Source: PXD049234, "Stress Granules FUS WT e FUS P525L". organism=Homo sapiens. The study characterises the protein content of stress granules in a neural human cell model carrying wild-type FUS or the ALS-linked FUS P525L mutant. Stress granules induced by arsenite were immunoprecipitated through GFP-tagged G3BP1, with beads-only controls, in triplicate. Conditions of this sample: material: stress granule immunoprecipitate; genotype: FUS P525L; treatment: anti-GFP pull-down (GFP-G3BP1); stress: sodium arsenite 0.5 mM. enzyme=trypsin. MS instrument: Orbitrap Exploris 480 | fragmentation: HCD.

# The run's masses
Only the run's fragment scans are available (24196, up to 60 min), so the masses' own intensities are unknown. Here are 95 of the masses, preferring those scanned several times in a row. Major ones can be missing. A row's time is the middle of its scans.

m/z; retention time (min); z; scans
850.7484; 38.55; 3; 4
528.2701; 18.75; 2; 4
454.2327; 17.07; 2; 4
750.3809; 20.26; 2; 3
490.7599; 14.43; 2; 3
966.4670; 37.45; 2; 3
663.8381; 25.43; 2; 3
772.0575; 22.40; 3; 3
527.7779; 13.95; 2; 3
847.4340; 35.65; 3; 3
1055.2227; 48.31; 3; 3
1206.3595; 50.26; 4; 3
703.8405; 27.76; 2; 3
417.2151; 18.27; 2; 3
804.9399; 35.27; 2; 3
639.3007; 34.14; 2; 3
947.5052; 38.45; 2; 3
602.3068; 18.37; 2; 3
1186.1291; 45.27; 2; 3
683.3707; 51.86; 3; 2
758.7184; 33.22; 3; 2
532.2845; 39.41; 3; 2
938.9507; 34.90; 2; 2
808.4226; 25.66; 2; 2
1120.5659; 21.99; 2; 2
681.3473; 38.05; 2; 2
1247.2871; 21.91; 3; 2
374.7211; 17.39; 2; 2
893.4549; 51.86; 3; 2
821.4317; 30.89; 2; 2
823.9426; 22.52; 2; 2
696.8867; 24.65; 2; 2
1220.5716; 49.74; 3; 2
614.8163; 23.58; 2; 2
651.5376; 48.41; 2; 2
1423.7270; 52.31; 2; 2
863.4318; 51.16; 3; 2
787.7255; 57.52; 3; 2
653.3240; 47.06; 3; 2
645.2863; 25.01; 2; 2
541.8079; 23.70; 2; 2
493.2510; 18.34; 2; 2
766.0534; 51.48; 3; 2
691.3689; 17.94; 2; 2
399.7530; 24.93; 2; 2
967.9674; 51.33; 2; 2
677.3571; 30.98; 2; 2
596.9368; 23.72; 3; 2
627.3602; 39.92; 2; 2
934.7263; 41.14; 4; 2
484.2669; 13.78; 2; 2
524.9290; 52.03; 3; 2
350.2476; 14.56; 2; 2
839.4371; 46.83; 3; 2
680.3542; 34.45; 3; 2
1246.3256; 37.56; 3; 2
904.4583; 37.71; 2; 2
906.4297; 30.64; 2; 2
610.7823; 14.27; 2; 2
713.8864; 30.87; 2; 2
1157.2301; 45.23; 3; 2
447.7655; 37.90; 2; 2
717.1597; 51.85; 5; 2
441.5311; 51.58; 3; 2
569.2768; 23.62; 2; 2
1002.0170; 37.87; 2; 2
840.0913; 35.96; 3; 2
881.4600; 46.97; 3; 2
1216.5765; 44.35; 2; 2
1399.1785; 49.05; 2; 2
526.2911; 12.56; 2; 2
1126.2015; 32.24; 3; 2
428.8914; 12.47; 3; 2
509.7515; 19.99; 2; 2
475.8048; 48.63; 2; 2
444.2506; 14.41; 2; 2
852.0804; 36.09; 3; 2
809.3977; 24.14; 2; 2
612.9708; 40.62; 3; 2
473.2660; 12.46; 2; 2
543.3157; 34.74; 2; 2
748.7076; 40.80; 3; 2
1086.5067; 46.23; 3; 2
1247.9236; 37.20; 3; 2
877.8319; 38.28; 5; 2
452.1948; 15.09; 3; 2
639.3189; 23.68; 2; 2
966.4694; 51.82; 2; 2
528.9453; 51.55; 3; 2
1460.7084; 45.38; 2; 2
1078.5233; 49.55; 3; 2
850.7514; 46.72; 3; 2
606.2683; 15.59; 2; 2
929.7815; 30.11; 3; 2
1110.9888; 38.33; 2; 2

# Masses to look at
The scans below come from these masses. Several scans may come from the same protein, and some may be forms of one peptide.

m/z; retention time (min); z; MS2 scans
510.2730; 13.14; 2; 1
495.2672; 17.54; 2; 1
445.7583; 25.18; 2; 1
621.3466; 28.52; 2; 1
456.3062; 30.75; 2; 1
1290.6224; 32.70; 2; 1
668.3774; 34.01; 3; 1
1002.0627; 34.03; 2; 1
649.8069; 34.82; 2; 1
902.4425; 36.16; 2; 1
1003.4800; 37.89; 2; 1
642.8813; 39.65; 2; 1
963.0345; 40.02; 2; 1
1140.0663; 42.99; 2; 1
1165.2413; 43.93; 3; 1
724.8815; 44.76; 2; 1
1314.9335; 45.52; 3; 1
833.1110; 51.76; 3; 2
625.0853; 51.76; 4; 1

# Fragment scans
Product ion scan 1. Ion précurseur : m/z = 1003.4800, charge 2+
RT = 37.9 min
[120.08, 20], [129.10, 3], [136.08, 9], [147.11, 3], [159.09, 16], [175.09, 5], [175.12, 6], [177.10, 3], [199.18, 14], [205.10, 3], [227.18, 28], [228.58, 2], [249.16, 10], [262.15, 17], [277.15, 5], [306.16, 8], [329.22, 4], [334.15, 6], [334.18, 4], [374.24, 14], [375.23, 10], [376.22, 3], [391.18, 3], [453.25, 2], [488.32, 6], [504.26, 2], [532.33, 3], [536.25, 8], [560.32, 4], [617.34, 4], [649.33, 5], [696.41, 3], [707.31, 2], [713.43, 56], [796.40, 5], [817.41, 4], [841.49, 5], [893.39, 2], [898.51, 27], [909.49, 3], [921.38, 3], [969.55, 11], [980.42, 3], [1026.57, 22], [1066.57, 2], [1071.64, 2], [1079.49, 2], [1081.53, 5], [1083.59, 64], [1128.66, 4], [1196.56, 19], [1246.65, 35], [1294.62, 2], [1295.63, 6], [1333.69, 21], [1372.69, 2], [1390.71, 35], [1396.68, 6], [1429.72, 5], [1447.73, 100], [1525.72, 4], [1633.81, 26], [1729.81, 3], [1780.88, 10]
Shortlist:
1. YIGFETVN(deam)GDIFIC(cam)TQK | 99%
From: Leucine--tRNA ligase, cytoplasmic (LARS1, Q9P2J5)
What each peak is: 120.08 -> imm(F) | 129.10 -> y1-H2O | 136.08 -> imm(Y) | 147.11 -> y1 | 249.16 -> a2 | 277.15 -> b2 | 334.18 -> b3 | 376.22 -> y3 | 536.25 -> y4 | 649.33 -> y5 | 796.40 -> y6 | 909.49 -> y7 | 1081.53 -> y9 | 1196.56 -> y10 | 1295.63 -> y11 | 1396.68 -> y12 | 1525.72 -> y13 | 1729.81 -> y15

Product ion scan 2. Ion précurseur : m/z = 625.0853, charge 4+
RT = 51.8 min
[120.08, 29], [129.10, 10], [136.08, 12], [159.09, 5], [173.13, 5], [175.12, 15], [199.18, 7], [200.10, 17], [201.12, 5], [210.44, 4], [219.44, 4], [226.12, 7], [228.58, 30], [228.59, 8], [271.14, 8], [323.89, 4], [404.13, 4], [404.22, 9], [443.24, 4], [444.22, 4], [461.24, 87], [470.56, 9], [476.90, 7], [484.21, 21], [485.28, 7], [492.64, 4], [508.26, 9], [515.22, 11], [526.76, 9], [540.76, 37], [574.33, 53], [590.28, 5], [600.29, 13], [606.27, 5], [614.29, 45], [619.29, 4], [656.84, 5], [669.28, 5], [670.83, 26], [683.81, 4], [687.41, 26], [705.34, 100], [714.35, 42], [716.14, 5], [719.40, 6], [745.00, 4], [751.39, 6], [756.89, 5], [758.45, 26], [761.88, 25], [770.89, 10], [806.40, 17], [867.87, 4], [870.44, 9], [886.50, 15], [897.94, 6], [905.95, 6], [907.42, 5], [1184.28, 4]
Shortlist:
1. RDGADIHSDLFISIAQALLGGTAR | 99%
From: DnaJ homolog subfamily A member 3, mitochondrial (DNAJA3, Q96EY1)
What each peak is: 120.08 -> imm(F) | 173.13 -> int. IS-CO | 175.12 -> y1 | 200.10 -> int. AQ | 201.12 -> int. IS | 271.14 -> int. AQA | 404.22 -> y4 | 443.24 -> y5-H2O | 444.22 -> y5-NH3 | 461.24 -> y5 | 484.21 -> b9++ | 515.22 -> b5 | 540.76 -> b10++ | 574.33 -> y6 | 614.29 -> b11++ | 670.83 -> b12++ | 687.41 -> y7 | 705.34 -> b13-H2O++ | 714.35 -> b13++ | 751.39 -> b22+++ | 758.45 -> y8 | 761.88 -> b14-H2O++ | 770.89 -> b14++ | 806.40 -> b15++ | 870.44 -> b16++ | 886.50 -> y9 | 905.95 -> b17++

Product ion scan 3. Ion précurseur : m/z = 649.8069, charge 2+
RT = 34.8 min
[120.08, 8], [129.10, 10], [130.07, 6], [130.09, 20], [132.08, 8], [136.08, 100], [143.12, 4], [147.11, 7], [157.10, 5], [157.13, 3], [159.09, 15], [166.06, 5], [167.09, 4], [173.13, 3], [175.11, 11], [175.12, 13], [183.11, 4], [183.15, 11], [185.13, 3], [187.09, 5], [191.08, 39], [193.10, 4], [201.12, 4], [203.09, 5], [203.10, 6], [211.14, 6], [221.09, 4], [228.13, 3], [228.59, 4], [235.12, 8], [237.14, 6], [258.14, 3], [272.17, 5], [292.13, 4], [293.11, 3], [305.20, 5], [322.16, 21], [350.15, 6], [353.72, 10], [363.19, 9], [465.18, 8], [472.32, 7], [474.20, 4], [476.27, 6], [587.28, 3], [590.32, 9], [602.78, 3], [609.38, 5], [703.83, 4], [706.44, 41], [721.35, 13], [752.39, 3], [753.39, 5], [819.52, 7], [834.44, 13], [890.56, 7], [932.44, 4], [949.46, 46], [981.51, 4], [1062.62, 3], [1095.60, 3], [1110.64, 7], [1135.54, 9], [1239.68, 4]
Shortlist:
1. YWDLMNLSEK | 99%
From: GTP-binding protein 4 (GTPBP4, Q9BZE4)
What each peak is: 129.10 -> y1-H2O | 130.09 -> y1-NH3 | 136.08 -> imm(Y) | 147.11 -> y1 | 159.09 -> imm(W) | 173.13 -> int. LS-CO | 183.11 -> int. LS-H2O | 201.12 -> int. LS | 228.13 -> int. NL | 258.14 -> y2-H2O | 322.16 -> a2 | 350.15 -> b2 | 363.19 -> y3 | 465.18 -> b3 | 474.20 -> int. DLMN | 476.27 -> y4 | 590.32 -> y5 | 721.35 -> y6 | 834.44 -> y7 | 932.44 -> y8-NH3 | 949.46 -> y8 | 1135.54 -> y9

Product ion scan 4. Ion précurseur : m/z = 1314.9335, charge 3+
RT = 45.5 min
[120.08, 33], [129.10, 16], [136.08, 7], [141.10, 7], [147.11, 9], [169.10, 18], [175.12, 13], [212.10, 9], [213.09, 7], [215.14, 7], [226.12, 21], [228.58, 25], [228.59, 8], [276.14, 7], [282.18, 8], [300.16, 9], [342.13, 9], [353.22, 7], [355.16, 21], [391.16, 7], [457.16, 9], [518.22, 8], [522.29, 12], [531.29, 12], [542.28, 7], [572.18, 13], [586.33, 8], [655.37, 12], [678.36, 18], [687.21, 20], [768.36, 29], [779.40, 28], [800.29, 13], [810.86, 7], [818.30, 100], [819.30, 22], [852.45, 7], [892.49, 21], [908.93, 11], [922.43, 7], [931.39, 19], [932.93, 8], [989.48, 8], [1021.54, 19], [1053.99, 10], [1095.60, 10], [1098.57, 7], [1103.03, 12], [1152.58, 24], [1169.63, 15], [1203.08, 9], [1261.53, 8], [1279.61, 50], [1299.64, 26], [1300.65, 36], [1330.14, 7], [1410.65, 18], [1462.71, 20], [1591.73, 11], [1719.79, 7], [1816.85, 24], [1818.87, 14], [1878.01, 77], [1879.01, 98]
Shortlist:
1. IFGEFSSSSFGDFQTVFDQPQEYFMELTFNQAAK | 90%
From: DnaJ homolog subfamily A member 3, mitochondrial (DNAJA3, Q96EY1)
What each peak is: 120.08 -> imm(F) | 129.10 -> y1-H2O | 136.08 -> imm(Y) | 147.11 -> y1 | 355.16 -> int. PQE | 391.16 -> int. DFQ | 518.22 -> int. PQEY | 531.29 -> y5 | 678.36 -> y6 | 768.36 -> b7 | 779.40 -> y7 | 892.49 -> y8 | 908.93 -> y15++ | 1021.54 -> y9 | 1152.58 -> y10 | 1261.53 -> b12 | 1299.64 -> y11 | 1300.65 -> y11 isotope | 1462.71 -> y12 | 1591.73 -> y13 | 1719.79 -> y14 | 1816.85 -> y15

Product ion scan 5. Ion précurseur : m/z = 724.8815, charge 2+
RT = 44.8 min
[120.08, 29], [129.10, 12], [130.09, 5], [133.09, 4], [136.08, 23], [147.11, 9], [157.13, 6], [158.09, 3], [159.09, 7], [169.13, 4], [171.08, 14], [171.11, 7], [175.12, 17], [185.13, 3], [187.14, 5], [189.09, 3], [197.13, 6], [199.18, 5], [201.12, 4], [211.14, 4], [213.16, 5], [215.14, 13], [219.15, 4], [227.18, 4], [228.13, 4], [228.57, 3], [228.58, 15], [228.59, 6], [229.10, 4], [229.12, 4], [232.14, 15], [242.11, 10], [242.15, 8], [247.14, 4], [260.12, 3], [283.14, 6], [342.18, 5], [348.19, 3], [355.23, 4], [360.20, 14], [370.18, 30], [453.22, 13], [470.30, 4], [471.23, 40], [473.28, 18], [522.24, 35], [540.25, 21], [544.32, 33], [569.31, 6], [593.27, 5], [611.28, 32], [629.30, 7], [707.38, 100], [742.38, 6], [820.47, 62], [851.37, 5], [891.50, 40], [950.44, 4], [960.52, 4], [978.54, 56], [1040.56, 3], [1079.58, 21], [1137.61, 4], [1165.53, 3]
Shortlist:
1. C(pyrocam)LLTSAIYALQGR | 70%
From: Superkiller complex protein 3 (SKIC3, Q6PGP7), if the peptide is right
What each peak is: 136.08 -> imm(Y) | 157.13 -> int. AI-CO | 158.09 -> y1-NH3 | 171.08 -> int. TS-H2O | 175.12 -> y1 | 185.13 -> int. AI | 187.14 -> int. LT-CO | 189.09 -> int. TS | 197.13 -> int. LT-H2O | 199.18 -> int. LL-CO | 215.14 -> int. LT | 227.18 -> int. LL | 229.10 -> a2 | 232.14 -> y2 | 242.11 -> int. TSA-H2O | 242.15 -> int. LQ | 260.12 -> int. TSA | 342.18 -> a3 | 348.19 -> int. AIY | 360.20 -> y3 | 370.18 -> b3 | 453.22 -> b4-H2O | 471.23 -> b4 | 473.28 -> y4 | 540.25 -> b5-H2O | 544.32 -> y5 | 611.28 -> b6-H2O | 629.30 -> b6 | 707.38 -> y6 | 742.38 -> b7 | 820.47 -> y7 | 891.50 -> y8 | 960.52 -> y9-H2O | 978.54 -> y9 | 1079.58 -> y10

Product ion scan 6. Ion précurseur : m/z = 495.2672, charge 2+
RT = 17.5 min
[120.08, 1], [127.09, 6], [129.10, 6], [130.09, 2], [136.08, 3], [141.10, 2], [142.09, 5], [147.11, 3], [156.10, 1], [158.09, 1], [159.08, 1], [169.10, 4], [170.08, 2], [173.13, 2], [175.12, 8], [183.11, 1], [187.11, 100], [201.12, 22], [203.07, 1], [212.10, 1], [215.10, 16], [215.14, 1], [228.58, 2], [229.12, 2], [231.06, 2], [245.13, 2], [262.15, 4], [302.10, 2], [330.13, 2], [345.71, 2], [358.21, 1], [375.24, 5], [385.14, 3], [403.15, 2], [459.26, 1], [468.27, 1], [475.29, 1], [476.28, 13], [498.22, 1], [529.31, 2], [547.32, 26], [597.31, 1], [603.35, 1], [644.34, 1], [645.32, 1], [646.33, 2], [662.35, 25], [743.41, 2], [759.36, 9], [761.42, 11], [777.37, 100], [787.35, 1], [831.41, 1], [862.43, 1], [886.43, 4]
Shortlist:
1. DIGTQTNLK | 90%
From: Centrosome-associated protein ALMS1 (ALMS1, Q8TCU4)
What each peak is: 129.10 -> y1-H2O | 130.09 -> y1-NH3 | 147.11 -> y1 | 201.12 -> a2 | 229.12 -> b2 | 475.29 -> y4 | 498.22 -> b5-NH3 | 603.35 -> y5 | 743.41 -> y7-H2O | 761.42 -> y7
Apparently also in the isolation window: DVDDATLSR (2+, m/z 496.24): 175.12 -> y1 | 215.10 -> b2 | 262.15 -> y2 | 330.13 -> b3 | 375.24 -> y3 | 476.28 -> y4 | 547.32 -> y5 | 662.35 -> y6 | 777.37 -> y7

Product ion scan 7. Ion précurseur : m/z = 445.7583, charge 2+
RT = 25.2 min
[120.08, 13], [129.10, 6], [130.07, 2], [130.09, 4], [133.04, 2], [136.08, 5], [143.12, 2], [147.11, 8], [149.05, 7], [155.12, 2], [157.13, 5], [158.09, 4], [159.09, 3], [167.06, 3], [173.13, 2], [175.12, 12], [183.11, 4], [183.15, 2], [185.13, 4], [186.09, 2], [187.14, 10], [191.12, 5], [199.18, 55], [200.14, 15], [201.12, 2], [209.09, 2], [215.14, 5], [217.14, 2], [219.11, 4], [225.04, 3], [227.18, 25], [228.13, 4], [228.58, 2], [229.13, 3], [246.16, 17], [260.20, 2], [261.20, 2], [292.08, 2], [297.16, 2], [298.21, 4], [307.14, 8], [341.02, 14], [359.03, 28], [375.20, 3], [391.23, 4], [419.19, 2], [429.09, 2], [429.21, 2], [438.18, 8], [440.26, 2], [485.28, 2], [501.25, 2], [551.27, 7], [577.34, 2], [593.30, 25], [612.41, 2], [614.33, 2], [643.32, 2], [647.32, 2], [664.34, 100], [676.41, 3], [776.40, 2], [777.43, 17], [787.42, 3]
Shortlist:
1. LLAFAEAR | 99%
From: Probable N-acetyltransferase 14 (NAT14, Q8WUY8) (or a close relative)
What each peak is: 120.08 -> imm(F) | 157.13 -> int. LA-CO | 158.09 -> y1-NH3 | 175.12 -> y1 | 185.13 -> int. LA | 191.12 -> int. AF-CO | 199.18 -> a2 | 219.11 -> int. AF | 227.18 -> b2 | 229.13 -> y2-NH3 | 246.16 -> y2 | 297.16 -> y5++ | 298.21 -> b3 | 375.20 -> y3 | 419.19 -> int. AFAE | 429.21 -> y4-NH3 | 593.30 -> y5 | 647.32 -> y6-NH3 | 664.34 -> y6 | 777.43 -> y7

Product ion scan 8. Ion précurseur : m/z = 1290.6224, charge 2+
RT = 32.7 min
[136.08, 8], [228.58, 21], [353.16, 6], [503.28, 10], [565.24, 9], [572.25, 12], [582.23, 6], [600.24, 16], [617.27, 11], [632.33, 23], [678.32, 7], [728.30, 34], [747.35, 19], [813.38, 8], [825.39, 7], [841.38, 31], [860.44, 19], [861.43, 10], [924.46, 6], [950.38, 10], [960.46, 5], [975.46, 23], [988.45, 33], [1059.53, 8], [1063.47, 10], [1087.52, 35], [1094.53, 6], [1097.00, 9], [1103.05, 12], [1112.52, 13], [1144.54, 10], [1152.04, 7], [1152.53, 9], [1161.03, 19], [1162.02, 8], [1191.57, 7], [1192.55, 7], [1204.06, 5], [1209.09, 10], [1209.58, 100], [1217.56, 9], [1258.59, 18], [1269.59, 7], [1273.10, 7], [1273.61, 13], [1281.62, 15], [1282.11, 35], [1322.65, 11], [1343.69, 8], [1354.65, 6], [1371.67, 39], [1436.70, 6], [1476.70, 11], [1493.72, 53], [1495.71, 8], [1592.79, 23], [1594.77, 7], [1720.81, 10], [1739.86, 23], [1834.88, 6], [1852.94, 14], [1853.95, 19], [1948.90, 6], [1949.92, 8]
Shortlist:
1. YPDSHQLFVGNLPHDIDENELK | 99%
From: Ras GTPase-activating protein-binding protein 2 (G3BP2, Q9UN86)
What each peak is: 136.08 -> imm(Y) | 353.16 -> int. SHQ | 503.28 -> y4 | 565.24 -> int. PDSHQ | 572.25 -> a5 | 582.23 -> b5-H2O | 600.24 -> b5 | 632.33 -> y5 | 678.32 -> int. PDSHQL | 728.30 -> b6 | 747.35 -> y6 | 813.38 -> a7 | 841.38 -> b7 | 860.44 -> y7 | 861.43 -> y15-H2O++ | 960.46 -> a8 | 975.46 -> y8 | 988.45 -> b8 | 1059.53 -> y18++ | 1087.52 -> b9 | 1103.05 -> y19++ | 1112.52 -> y9 | 1144.54 -> b10 | 1161.03 -> b20++ | 1191.57 -> y10-H2O | 1192.55 -> y10-NH3 | 1209.09 -> y21++ | 1209.58 -> y10 | 1217.56 -> b21++ | 1258.59 -> b11 | 1281.62 -> parent-H2O++ | 1282.11 -> parent-NH3++ | 1322.65 -> y11 | 1354.65 -> b12-NH3 | 1371.67 -> b12 | 1436.70 -> y12 | 1476.70 -> y13-NH3 | 1493.72 -> y13 | 1592.79 -> y14 | 1720.81 -> b15 | 1739.86 -> y15 | 1852.94 -> y16 | 1853.95 -> y16 isotope | 1948.90 -> b17 | 1949.92 -> b17 isotope

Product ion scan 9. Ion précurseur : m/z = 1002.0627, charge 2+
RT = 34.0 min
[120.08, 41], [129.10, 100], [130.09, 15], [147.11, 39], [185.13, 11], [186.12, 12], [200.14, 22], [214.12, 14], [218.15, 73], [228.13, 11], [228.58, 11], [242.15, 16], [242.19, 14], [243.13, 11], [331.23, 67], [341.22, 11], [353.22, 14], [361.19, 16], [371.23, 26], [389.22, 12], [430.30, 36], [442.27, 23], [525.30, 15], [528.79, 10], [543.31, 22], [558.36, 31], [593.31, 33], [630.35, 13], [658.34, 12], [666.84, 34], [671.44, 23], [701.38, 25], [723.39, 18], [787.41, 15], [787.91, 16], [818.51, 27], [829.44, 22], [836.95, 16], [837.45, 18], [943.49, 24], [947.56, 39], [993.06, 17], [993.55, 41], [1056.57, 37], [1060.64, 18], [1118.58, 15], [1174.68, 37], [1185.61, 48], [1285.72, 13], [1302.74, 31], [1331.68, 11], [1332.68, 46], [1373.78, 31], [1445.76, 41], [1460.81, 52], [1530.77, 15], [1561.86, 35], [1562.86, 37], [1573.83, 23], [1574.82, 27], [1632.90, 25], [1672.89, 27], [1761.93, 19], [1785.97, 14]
Shortlist:
1. KLEATSAQNIEFLQVIAK | 99%
From: Outer dense fiber protein 2 (ODF2, Q5BJF6)
What each peak is: 120.08 -> imm(F) | 129.10 -> y1-H2O | 130.09 -> y1-NH3 | 147.11 -> y1 | 185.13 -> int. IA | 200.14 -> y2-H2O | 218.15 -> y2 | 228.13 -> int. NI | 242.15 -> int. LQ | 242.19 -> b2 | 243.13 -> int. LE | 331.23 -> y3 | 341.22 -> int. LQV | 353.22 -> b3-H2O | 371.23 -> b3 | 389.22 -> int. FLQ | 430.30 -> y4 | 442.27 -> b4 | 525.30 -> b5-H2O | 528.79 -> b10++ | 543.31 -> b5 | 558.36 -> y5 | 593.31 -> b11++ | 630.35 -> b6 | 658.34 -> b12-NH3++ | 666.84 -> b12++ | 671.44 -> y6 | 701.38 -> b7 | 723.39 -> b13++ | 787.41 -> b14++ | 787.91 -> b14++ isotope | 818.51 -> y7 | 829.44 -> b8 | 836.95 -> b15++ | 837.45 -> b15++ isotope | 943.49 -> b9 | 947.56 -> y8 | 993.06 -> parent-H2O++ | 993.55 -> parent-NH3++ | 1056.57 -> b10 | 1060.64 -> y9 | 1174.68 -> y10 | 1185.61 -> b11 | 1285.72 -> y11-NH3 | 1302.74 -> y11 | 1332.68 -> b12 | 1373.78 -> y12 | 1445.76 -> b13 | 1460.81 -> y13 | 1561.86 -> y14 | 1562.86 -> y14 isotope | 1573.83 -> b14 | 1574.82 -> b14 isotope | 1632.90 -> y15 | 1672.89 -> b15 | 1761.93 -> y16 | 1785.97 -> b16

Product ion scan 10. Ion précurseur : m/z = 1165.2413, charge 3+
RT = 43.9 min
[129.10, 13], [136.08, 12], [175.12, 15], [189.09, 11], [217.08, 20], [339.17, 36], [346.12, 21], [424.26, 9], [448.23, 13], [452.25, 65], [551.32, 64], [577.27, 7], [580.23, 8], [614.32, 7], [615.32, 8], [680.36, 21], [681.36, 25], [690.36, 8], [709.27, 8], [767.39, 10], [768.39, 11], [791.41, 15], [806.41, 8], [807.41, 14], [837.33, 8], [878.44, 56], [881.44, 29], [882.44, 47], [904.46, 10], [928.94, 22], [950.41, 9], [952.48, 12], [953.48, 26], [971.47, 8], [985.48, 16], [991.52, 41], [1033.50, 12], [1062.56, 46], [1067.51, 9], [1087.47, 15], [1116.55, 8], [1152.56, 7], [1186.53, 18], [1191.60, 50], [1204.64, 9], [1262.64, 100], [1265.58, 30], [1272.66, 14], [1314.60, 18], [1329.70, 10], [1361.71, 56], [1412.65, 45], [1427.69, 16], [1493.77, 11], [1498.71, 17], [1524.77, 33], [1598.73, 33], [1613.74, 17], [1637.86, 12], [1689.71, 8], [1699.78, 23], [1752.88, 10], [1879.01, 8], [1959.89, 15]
Shortlist:
1. SEEYAEQLHVQLADKDLYVAEALSTLESWR | 99%
From: Outer dense fiber protein 2 (ODF2, Q5BJF6)
What each peak is: 136.08 -> imm(Y) | 175.12 -> y1 | 189.09 -> a2 | 217.08 -> b2 | 346.12 -> b3 | 448.23 -> y3 | 577.27 -> y4 | 580.23 -> b5 | 681.36 -> y12++ | 690.36 -> y5 | 709.27 -> b6 | 791.41 -> y6 | 837.33 -> b7 | 878.44 -> y7 | 928.94 -> b16++ | 950.41 -> b8 | 985.48 -> b17++ | 991.52 -> y8 | 1062.56 -> y9 | 1087.47 -> b9 | 1116.55 -> b19++ | 1186.53 -> b10 | 1191.60 -> y10 | 1262.64 -> y11 | 1272.66 -> y22++ | 1314.60 -> b11 | 1361.71 -> y12 | 1427.69 -> b12 | 1498.71 -> b13 | 1524.77 -> y13 | 1613.74 -> b14 | 1637.86 -> y14 | 1752.88 -> y15
Apparently also in the isolation window: VASNPYTWFTMEALEETWR (2+, m/z 1166.04): 904.46 -> y7 | 1033.50 -> y8 | 1265.58 -> y10 | 1412.65 -> y11 | 1598.73 -> y12 | 1699.78 -> y13 | 1959.89 -> y15

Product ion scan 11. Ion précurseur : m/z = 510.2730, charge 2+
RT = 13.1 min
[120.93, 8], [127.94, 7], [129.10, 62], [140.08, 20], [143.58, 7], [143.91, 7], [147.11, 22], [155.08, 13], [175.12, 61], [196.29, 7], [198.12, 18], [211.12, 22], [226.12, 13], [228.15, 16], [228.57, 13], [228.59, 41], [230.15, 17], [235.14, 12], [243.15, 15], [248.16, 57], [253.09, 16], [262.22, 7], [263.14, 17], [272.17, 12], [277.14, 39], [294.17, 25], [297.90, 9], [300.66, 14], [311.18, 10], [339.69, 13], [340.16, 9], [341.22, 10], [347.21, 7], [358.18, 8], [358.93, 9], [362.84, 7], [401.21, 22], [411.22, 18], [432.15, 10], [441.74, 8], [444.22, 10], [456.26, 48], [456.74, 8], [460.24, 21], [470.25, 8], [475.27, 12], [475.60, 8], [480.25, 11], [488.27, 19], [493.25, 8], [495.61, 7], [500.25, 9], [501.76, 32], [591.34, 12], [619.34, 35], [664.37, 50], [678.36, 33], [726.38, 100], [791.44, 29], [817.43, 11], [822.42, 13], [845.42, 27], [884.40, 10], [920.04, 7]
Shortlist:
1. HRPVEPER | 85%
From: Large ribosomal subunit protein bL19m (MRPL19, P49406)
What each peak is: 175.12 -> y1 | 277.14 -> b2-NH3 | 294.17 -> b2 | 401.21 -> y3 | 441.74 -> y7++ | 501.76 -> parent-NH3++ | 591.34 -> a5 | 619.34 -> b5 | 726.38 -> y6 | 845.42 -> b7

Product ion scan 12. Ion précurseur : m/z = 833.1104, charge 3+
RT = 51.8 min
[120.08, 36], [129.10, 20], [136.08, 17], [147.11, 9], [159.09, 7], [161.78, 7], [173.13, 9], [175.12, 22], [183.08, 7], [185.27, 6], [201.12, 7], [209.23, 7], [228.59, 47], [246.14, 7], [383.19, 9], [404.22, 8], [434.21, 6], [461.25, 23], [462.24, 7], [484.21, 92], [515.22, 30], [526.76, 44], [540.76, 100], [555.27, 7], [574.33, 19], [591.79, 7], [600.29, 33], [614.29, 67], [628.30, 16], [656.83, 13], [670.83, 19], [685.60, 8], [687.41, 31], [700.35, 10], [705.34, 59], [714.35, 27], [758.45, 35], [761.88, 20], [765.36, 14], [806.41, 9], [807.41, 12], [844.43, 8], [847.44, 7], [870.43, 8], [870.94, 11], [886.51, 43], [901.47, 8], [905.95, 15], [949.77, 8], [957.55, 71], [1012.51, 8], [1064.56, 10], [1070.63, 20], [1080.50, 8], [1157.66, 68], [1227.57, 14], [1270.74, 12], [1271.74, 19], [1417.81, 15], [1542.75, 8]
Same neutral mass as scan 2, at another charge and at about the same time. The peaks in common include that scan's b17++, y1, y4, y5, y6, y7, y8 and y9.
Shortlist:
1. RDGADIHSDLFISIAQALLGGTAR | 99%
From: DnaJ homolog subfamily A member 3, mitochondrial (DNAJA3, Q96EY1)
What each peak is: 120.08 -> imm(F) | 173.13 -> int. IS-CO | 175.12 -> y1 | 201.12 -> int. IS | 383.19 -> b7++ | 404.22 -> y4 | 461.25 -> y5 | 484.21 -> b9++ | 515.22 -> b5 | 540.76 -> b10++ | 574.33 -> y6 | 614.29 -> b11++ | 628.30 -> b6 | 670.83 -> b12++ | 687.41 -> y7 | 705.34 -> b13-H2O++ | 714.35 -> b13++ | 758.45 -> y8 | 761.88 -> b14-H2O++ | 765.36 -> b7 | 806.41 -> b15++ | 886.51 -> y9 | 905.95 -> b17++ | 957.55 -> y10 | 1070.63 -> y11 | 1080.50 -> b10 | 1157.66 -> y12 | 1227.57 -> b11 | 1270.74 -> y13 | 1417.81 -> y14

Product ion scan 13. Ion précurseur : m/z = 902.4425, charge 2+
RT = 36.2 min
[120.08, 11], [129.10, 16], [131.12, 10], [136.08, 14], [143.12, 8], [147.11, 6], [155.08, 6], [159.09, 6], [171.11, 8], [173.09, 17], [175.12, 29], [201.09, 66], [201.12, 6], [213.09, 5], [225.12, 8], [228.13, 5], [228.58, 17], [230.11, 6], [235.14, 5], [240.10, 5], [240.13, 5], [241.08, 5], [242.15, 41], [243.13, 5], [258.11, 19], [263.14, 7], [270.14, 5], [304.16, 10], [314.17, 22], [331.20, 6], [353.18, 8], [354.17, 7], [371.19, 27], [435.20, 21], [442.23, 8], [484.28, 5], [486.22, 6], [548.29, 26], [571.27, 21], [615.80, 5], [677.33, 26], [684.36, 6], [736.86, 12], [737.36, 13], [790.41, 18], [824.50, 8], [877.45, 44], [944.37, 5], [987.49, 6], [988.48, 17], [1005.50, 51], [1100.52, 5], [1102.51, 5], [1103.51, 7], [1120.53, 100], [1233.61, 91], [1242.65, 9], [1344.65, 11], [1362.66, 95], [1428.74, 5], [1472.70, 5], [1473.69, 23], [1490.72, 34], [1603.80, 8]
Shortlist:
1. AEIQELDQSLELMER | 99%
From: HAUS augmin-like complex subunit 5 (HAUS5, O94927)
What each peak is: 173.09 -> a2 | 175.12 -> y1 | 201.09 -> b2 | 201.12 -> int. SL | 225.12 -> int. EI-H2O | 230.11 -> int. QE-CO | 240.10 -> int. QE-H2O | 242.15 -> int. IQ | 243.13 -> int. EI | 258.11 -> int. QE | 304.16 -> y2 | 314.17 -> b3 | 353.18 -> int. EIQ-H2O | 371.19 -> int. EIQ | 435.20 -> y3 | 442.23 -> b4 | 484.28 -> int. IQEL | 486.22 -> int. QELD | 548.29 -> y4 | 571.27 -> b5 | 677.33 -> y5 | 684.36 -> b6 | 736.86 -> y12-H2O++ | 737.36 -> y12-NH3++ | 790.41 -> y6 | 877.45 -> y7 | 987.49 -> y8-H2O | 988.48 -> y8-NH3 | 1005.50 -> y8 | 1102.51 -> y9-H2O | 1103.51 -> y9-NH3 | 1120.53 -> y9 | 1233.61 -> y10 | 1344.65 -> y11-H2O | 1362.66 -> y11 | 1472.70 -> y12-H2O | 1473.69 -> y12-NH3 | 1490.72 -> y12 | 1603.80 -> y13

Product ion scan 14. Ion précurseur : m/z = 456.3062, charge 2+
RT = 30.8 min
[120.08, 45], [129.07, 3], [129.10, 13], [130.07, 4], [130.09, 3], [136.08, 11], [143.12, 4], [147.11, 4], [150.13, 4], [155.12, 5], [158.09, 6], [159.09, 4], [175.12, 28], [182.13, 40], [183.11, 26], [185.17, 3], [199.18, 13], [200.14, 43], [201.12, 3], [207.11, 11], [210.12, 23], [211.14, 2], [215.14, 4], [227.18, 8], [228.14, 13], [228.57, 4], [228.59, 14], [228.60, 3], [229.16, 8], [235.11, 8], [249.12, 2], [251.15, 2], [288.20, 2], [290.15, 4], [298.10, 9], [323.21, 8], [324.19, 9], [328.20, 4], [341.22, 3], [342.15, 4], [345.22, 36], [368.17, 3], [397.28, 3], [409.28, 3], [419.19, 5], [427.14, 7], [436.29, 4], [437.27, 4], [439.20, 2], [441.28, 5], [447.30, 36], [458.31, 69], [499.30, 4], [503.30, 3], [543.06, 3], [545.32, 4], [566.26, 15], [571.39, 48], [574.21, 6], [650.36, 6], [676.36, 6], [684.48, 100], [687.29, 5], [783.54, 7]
Shortlist:
1. QVLILGLR | 99%
From: HAUS augmin-like complex subunit 5 (HAUS5, O94927)
What each peak is: 158.09 -> y1-NH3 | 175.12 -> y1 | 199.18 -> int. LI-CO | 200.14 -> a2 | 210.12 -> b2-H2O | 227.18 -> int. LI | 228.14 -> b2 | 288.20 -> y2 | 323.21 -> b3-H2O | 324.19 -> b3-NH3 | 328.20 -> y3-NH3 | 341.22 -> b3 | 345.22 -> y3 | 397.28 -> int. LILG | 436.29 -> b4-H2O | 437.27 -> b4-NH3 | 441.28 -> y4-NH3 | 447.30 -> parent-H2O++ | 458.31 -> y4 | 571.39 -> y5 | 684.48 -> y6 | 783.54 -> y7

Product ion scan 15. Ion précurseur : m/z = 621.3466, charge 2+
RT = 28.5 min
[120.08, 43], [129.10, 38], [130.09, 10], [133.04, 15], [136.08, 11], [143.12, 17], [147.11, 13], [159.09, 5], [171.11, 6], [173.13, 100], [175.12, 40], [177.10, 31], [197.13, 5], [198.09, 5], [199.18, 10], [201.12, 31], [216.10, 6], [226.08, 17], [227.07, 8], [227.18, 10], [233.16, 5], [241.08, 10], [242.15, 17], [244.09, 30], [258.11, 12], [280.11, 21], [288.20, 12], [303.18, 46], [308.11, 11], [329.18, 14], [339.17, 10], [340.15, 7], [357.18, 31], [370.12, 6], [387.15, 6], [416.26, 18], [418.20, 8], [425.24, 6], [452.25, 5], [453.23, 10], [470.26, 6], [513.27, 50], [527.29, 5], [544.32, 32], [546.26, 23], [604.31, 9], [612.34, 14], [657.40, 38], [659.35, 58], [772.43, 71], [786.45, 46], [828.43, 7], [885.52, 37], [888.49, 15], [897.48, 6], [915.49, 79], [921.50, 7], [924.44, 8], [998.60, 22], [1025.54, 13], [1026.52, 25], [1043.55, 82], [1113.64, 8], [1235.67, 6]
Shortlist:
1. QDLLLLQDQR | 99%
From: HAUS augmin-like complex subunit 5 (HAUS5, O94927)
What each peak is: 175.12 -> y1 | 216.10 -> a2 | 226.08 -> b2-H2O | 227.07 -> b2-NH3 | 244.09 -> b2 | 303.18 -> y2 | 329.18 -> a3 | 339.17 -> b3-H2O | 340.15 -> b3-NH3 | 357.18 -> b3 | 418.20 -> y3 | 452.25 -> b4-H2O | 453.23 -> b4-NH3 | 470.26 -> b4 | 546.26 -> y4 | 612.34 -> parent-H2O++ | 659.35 -> y5 | 772.43 -> y6 | 885.52 -> y7 | 921.50 -> b8-H2O | 998.60 -> y8 | 1113.64 -> y9
Apparently also in the isolation window: SIQEELQQLR (2+, m/z 622.34): 201.12 -> b2 | 288.20 -> y2 | 416.26 -> y3 | 544.32 -> y4 | 657.40 -> y5 | 786.45 -> y6 | 915.49 -> y7 | 1043.55 -> y8

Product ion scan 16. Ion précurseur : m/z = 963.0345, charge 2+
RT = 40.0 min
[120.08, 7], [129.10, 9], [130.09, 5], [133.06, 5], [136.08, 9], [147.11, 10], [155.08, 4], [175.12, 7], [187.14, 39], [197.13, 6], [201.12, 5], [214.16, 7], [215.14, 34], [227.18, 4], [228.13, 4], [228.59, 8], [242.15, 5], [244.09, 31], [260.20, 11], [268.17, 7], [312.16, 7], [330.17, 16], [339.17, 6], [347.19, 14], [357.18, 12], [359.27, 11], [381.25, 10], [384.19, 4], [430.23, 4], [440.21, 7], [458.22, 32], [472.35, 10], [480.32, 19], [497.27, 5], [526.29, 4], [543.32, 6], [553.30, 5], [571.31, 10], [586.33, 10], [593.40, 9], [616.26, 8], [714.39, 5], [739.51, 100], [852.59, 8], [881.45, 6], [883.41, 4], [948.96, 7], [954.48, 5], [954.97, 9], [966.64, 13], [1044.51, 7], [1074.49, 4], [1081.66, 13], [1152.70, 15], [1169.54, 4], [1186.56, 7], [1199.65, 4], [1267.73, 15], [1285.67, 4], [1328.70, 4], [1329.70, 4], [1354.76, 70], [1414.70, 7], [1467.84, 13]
Shortlist:
1. TLDQISDADNIPGLLVLK | 99%
From: Superkiller complex protein 3 (SKIC3, Q6PGP7)
What each peak is: 129.10 -> y1-H2O | 130.09 -> y1-NH3 | 147.11 -> y1 | 155.08 -> int. PG | 187.14 -> a2 | 197.13 -> b2-H2O | 201.12 -> int. IS | 214.16 -> int. QI-CO | 215.14 -> b2 | 227.18 -> int. LL | 228.13 -> int. NI | 242.15 -> int. QI | 244.09 -> int. DQ | 260.20 -> y2 | 268.17 -> int. IPG | 312.16 -> b3-H2O | 330.17 -> b3 | 357.18 -> int. LDQ | 359.27 -> y3 | 381.25 -> int. IPGL | 430.23 -> a4 | 440.21 -> b4-H2O | 458.22 -> b4 | 472.35 -> y4 | 480.32 -> int. PGLLV | 543.32 -> a5 | 553.30 -> b5-H2O | 571.31 -> b5 | 593.40 -> int. PGLLVL | 739.51 -> y7 | 852.59 -> y8 | 966.64 -> y9 | 1081.66 -> y10 | 1152.70 -> y11 | 1169.54 -> b11-NH3 | 1186.56 -> b11 | 1267.73 -> y12 | 1354.76 -> y13 | 1467.84 -> y14

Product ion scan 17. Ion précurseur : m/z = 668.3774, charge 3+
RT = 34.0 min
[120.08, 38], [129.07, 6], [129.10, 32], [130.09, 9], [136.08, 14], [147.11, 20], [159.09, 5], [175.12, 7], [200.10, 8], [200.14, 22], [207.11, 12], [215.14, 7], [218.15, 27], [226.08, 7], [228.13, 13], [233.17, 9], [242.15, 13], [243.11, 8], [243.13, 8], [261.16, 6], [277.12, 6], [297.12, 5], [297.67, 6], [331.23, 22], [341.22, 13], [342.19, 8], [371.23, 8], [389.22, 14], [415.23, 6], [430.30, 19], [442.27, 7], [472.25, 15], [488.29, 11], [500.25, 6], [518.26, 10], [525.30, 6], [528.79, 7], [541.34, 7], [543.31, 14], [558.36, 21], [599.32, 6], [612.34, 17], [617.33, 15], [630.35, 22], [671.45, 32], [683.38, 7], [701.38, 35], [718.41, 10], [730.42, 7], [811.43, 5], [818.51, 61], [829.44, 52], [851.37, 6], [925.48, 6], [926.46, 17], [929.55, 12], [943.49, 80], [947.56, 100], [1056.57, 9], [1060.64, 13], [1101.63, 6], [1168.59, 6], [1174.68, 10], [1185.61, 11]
Same neutral mass as scan 9, at another charge and at about the same time. Recurring here: scan 9's y3, y4, y5, y6, y7, y8, y9 and y10.
Shortlist:
1. KLEATSAQNIEFLQVIAK | 99%
From: Outer dense fiber protein 2 (ODF2, Q5BJF6)
What each peak is: 120.08 -> imm(F) | 129.10 -> y1-H2O | 130.09 -> y1-NH3 | 147.11 -> y1 | 200.10 -> int. AQ | 200.14 -> y2-H2O | 215.14 -> int. LE-CO | 218.15 -> y2 | 228.13 -> int. NI | 233.17 -> int. FL-CO | 242.15 -> int. LQ | 243.11 -> int. QN | 243.13 -> int. LE | 261.16 -> int. FL | 277.12 -> int. EF | 331.23 -> y3 | 341.22 -> int. LQV | 342.19 -> b7-H2O++ | 371.23 -> b3 | 389.22 -> int. FLQ | 415.23 -> b8++ | 430.30 -> y4 | 442.27 -> b4 | 472.25 -> b9++ | 488.29 -> int. FLQV | 518.26 -> int. EFLQ | 525.30 -> b5-H2O | 528.79 -> b10++ | 541.34 -> y5-NH3 | 543.31 -> b5 | 558.36 -> y5 | 612.34 -> b6-H2O | 630.35 -> b6 | 671.45 -> y6 | 683.38 -> b7-H2O | 701.38 -> b7 | 811.43 -> b8-H2O | 818.51 -> y7 | 829.44 -> b8 | 925.48 -> b9-H2O | 926.46 -> b9-NH3 | 929.55 -> y8-H2O | 943.49 -> b9 | 947.56 -> y8 | 1056.57 -> b10 | 1060.64 -> y9 | 1168.59 -> b11-NH3 | 1174.68 -> y10 | 1185.61 -> b11

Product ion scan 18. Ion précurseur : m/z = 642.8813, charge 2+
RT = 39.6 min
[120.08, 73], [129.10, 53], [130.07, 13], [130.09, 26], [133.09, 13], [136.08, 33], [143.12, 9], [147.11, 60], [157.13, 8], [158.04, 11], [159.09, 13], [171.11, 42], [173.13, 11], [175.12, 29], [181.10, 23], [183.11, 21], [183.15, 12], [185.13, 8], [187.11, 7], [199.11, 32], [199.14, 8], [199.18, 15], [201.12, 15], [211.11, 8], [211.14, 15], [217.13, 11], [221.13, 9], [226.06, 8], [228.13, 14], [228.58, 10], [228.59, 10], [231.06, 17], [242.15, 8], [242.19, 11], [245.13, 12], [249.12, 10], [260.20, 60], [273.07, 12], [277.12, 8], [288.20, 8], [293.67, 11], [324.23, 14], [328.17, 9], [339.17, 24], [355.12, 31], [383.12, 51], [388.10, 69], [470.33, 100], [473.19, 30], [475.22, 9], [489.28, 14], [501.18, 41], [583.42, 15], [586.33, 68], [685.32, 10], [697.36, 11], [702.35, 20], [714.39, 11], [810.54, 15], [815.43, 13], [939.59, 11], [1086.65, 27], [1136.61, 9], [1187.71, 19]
Shortlist:
1. PTFENLIPILK | 99%
From: Non-receptor tyrosine-protein kinase TYK2 (TYK2, P29597)
What each peak is: 120.08 -> imm(F) | 129.10 -> y1-H2O | 130.09 -> y1-NH3 | 147.11 -> y1 | 171.11 -> a2 | 181.10 -> b2-H2O | 183.15 -> int. IP-CO | 199.11 -> b2 | 211.14 -> int. IP | 221.13 -> int. TF-CO | 228.13 -> int. NL | 242.19 -> y2-H2O | 249.12 -> int. TF | 260.20 -> y2 | 277.12 -> int. FE | 324.23 -> int. LIP | 328.17 -> b3-H2O | 470.33 -> y4 | 475.22 -> b4 | 583.42 -> y5 | 685.32 -> b6-NH3 | 702.35 -> b6 | 810.54 -> y7 | 815.43 -> b7 | 939.59 -> y8 | 1086.65 -> y9 | 1187.71 -> y10

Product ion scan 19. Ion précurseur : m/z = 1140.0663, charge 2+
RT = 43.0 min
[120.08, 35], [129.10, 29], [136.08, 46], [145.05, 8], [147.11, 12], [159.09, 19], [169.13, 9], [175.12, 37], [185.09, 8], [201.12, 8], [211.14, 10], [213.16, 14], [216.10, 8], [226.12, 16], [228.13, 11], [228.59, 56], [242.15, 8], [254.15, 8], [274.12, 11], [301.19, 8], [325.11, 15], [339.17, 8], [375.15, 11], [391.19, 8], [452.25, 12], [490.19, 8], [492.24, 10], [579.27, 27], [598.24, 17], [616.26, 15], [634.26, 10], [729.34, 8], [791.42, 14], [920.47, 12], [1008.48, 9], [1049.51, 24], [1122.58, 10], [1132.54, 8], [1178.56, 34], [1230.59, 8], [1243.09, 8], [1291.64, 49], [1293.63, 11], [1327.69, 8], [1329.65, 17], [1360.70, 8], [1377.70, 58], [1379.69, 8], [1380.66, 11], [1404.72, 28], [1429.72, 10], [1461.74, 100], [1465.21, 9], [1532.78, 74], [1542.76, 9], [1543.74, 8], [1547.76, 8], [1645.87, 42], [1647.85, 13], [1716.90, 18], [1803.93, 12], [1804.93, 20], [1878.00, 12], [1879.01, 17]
Shortlist:
1. SSEATSALAGLLEEEVLSTTDR | 99%
From: WD repeat-containing protein 35 (WDR35, Q9P2L0)
What each peak is: 175.12 -> y1 | 201.12 -> int. LS | 213.16 -> int. VL | 242.15 -> int. LAG | 375.15 -> b4 | 391.19 -> y3 | 492.24 -> y4 | 579.27 -> y5 | 616.26 -> b7-H2O | 634.26 -> b7 | 729.34 -> b8-H2O | 791.42 -> y7 | 920.47 -> y8 | 1049.51 -> y9 | 1178.56 -> y10 | 1291.64 -> y11 | 1404.72 -> y12 | 1461.74 -> y13 | 1532.78 -> y14 | 1645.87 -> y15 | 1716.90 -> y16 | 1803.93 -> y17 | 1804.93 -> y17 isotope

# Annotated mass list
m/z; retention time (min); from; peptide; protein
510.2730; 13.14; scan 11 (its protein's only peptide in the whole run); HRPVEPER; MRPL19 (rests on one peptide)
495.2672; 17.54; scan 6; DIGTQTNLK; ALMS1
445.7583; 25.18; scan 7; LLAFAEAR; NAT14 (or a close relative)
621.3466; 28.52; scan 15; QDLLLLQDQR; HAUS5
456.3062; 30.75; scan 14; QVLILGLR; HAUS5
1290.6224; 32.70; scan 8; YPDSHQLFVGNLPHDIDENELK; G3BP2
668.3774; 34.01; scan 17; KLEATSAQNIEFLQVIAK; ODF2
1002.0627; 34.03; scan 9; KLEATSAQNIEFLQVIAK; ODF2
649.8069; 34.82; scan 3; YWDLMNLSEK; GTPBP4
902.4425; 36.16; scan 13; AEIQELDQSLELMER; HAUS5
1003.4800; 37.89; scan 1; YIGFETVN(deam)GDIFIC(cam)TQK; LARS1
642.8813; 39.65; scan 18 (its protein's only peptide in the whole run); PTFENLIPILK; TYK2 (rests on one peptide)
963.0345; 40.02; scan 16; TLDQISDADNIPGLLVLK; SKIC3
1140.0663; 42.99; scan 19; SSEATSALAGLLEEEVLSTTDR; WDR35
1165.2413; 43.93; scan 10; SEEYAEQLHVQLADKDLYVAEALSTLESWR; ODF2
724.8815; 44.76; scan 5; C(pyrocam)LLTSAIYALQGR (uncertain); SKIC3, if the peptide is right
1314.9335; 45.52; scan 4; IFGEFSSSSFGDFQTVFDQPQEYFMELTFNQAAK; DNAJA3
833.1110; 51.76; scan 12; RDGADIHSDLFISIAQALLGGTAR; DNAJA3
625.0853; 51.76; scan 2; RDGADIHSDLFISIAQALLGGTAR; DNAJA3

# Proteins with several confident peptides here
- Scans 2, 4 and 12: 2 peptides of DnaJ homolog subfamily A member 3, mitochondrial (DNAJA3, Q96EY1). These scans cover residues 189-222 and 341-364 of its 480 residues.
- Scans 9, 10 and 17: 2 peptides of Outer dense fiber protein 2 (ODF2, Q5BJF6). These scans cover residues 416-445 and 672-689 of its 829 residues.
- Scans 13, 14 and 15: 3 peptides of HAUS augmin-like complex subunit 5 (HAUS5, O94927). These scans cover residues 89-103, 340-347 and 520-529 of its 633 residues.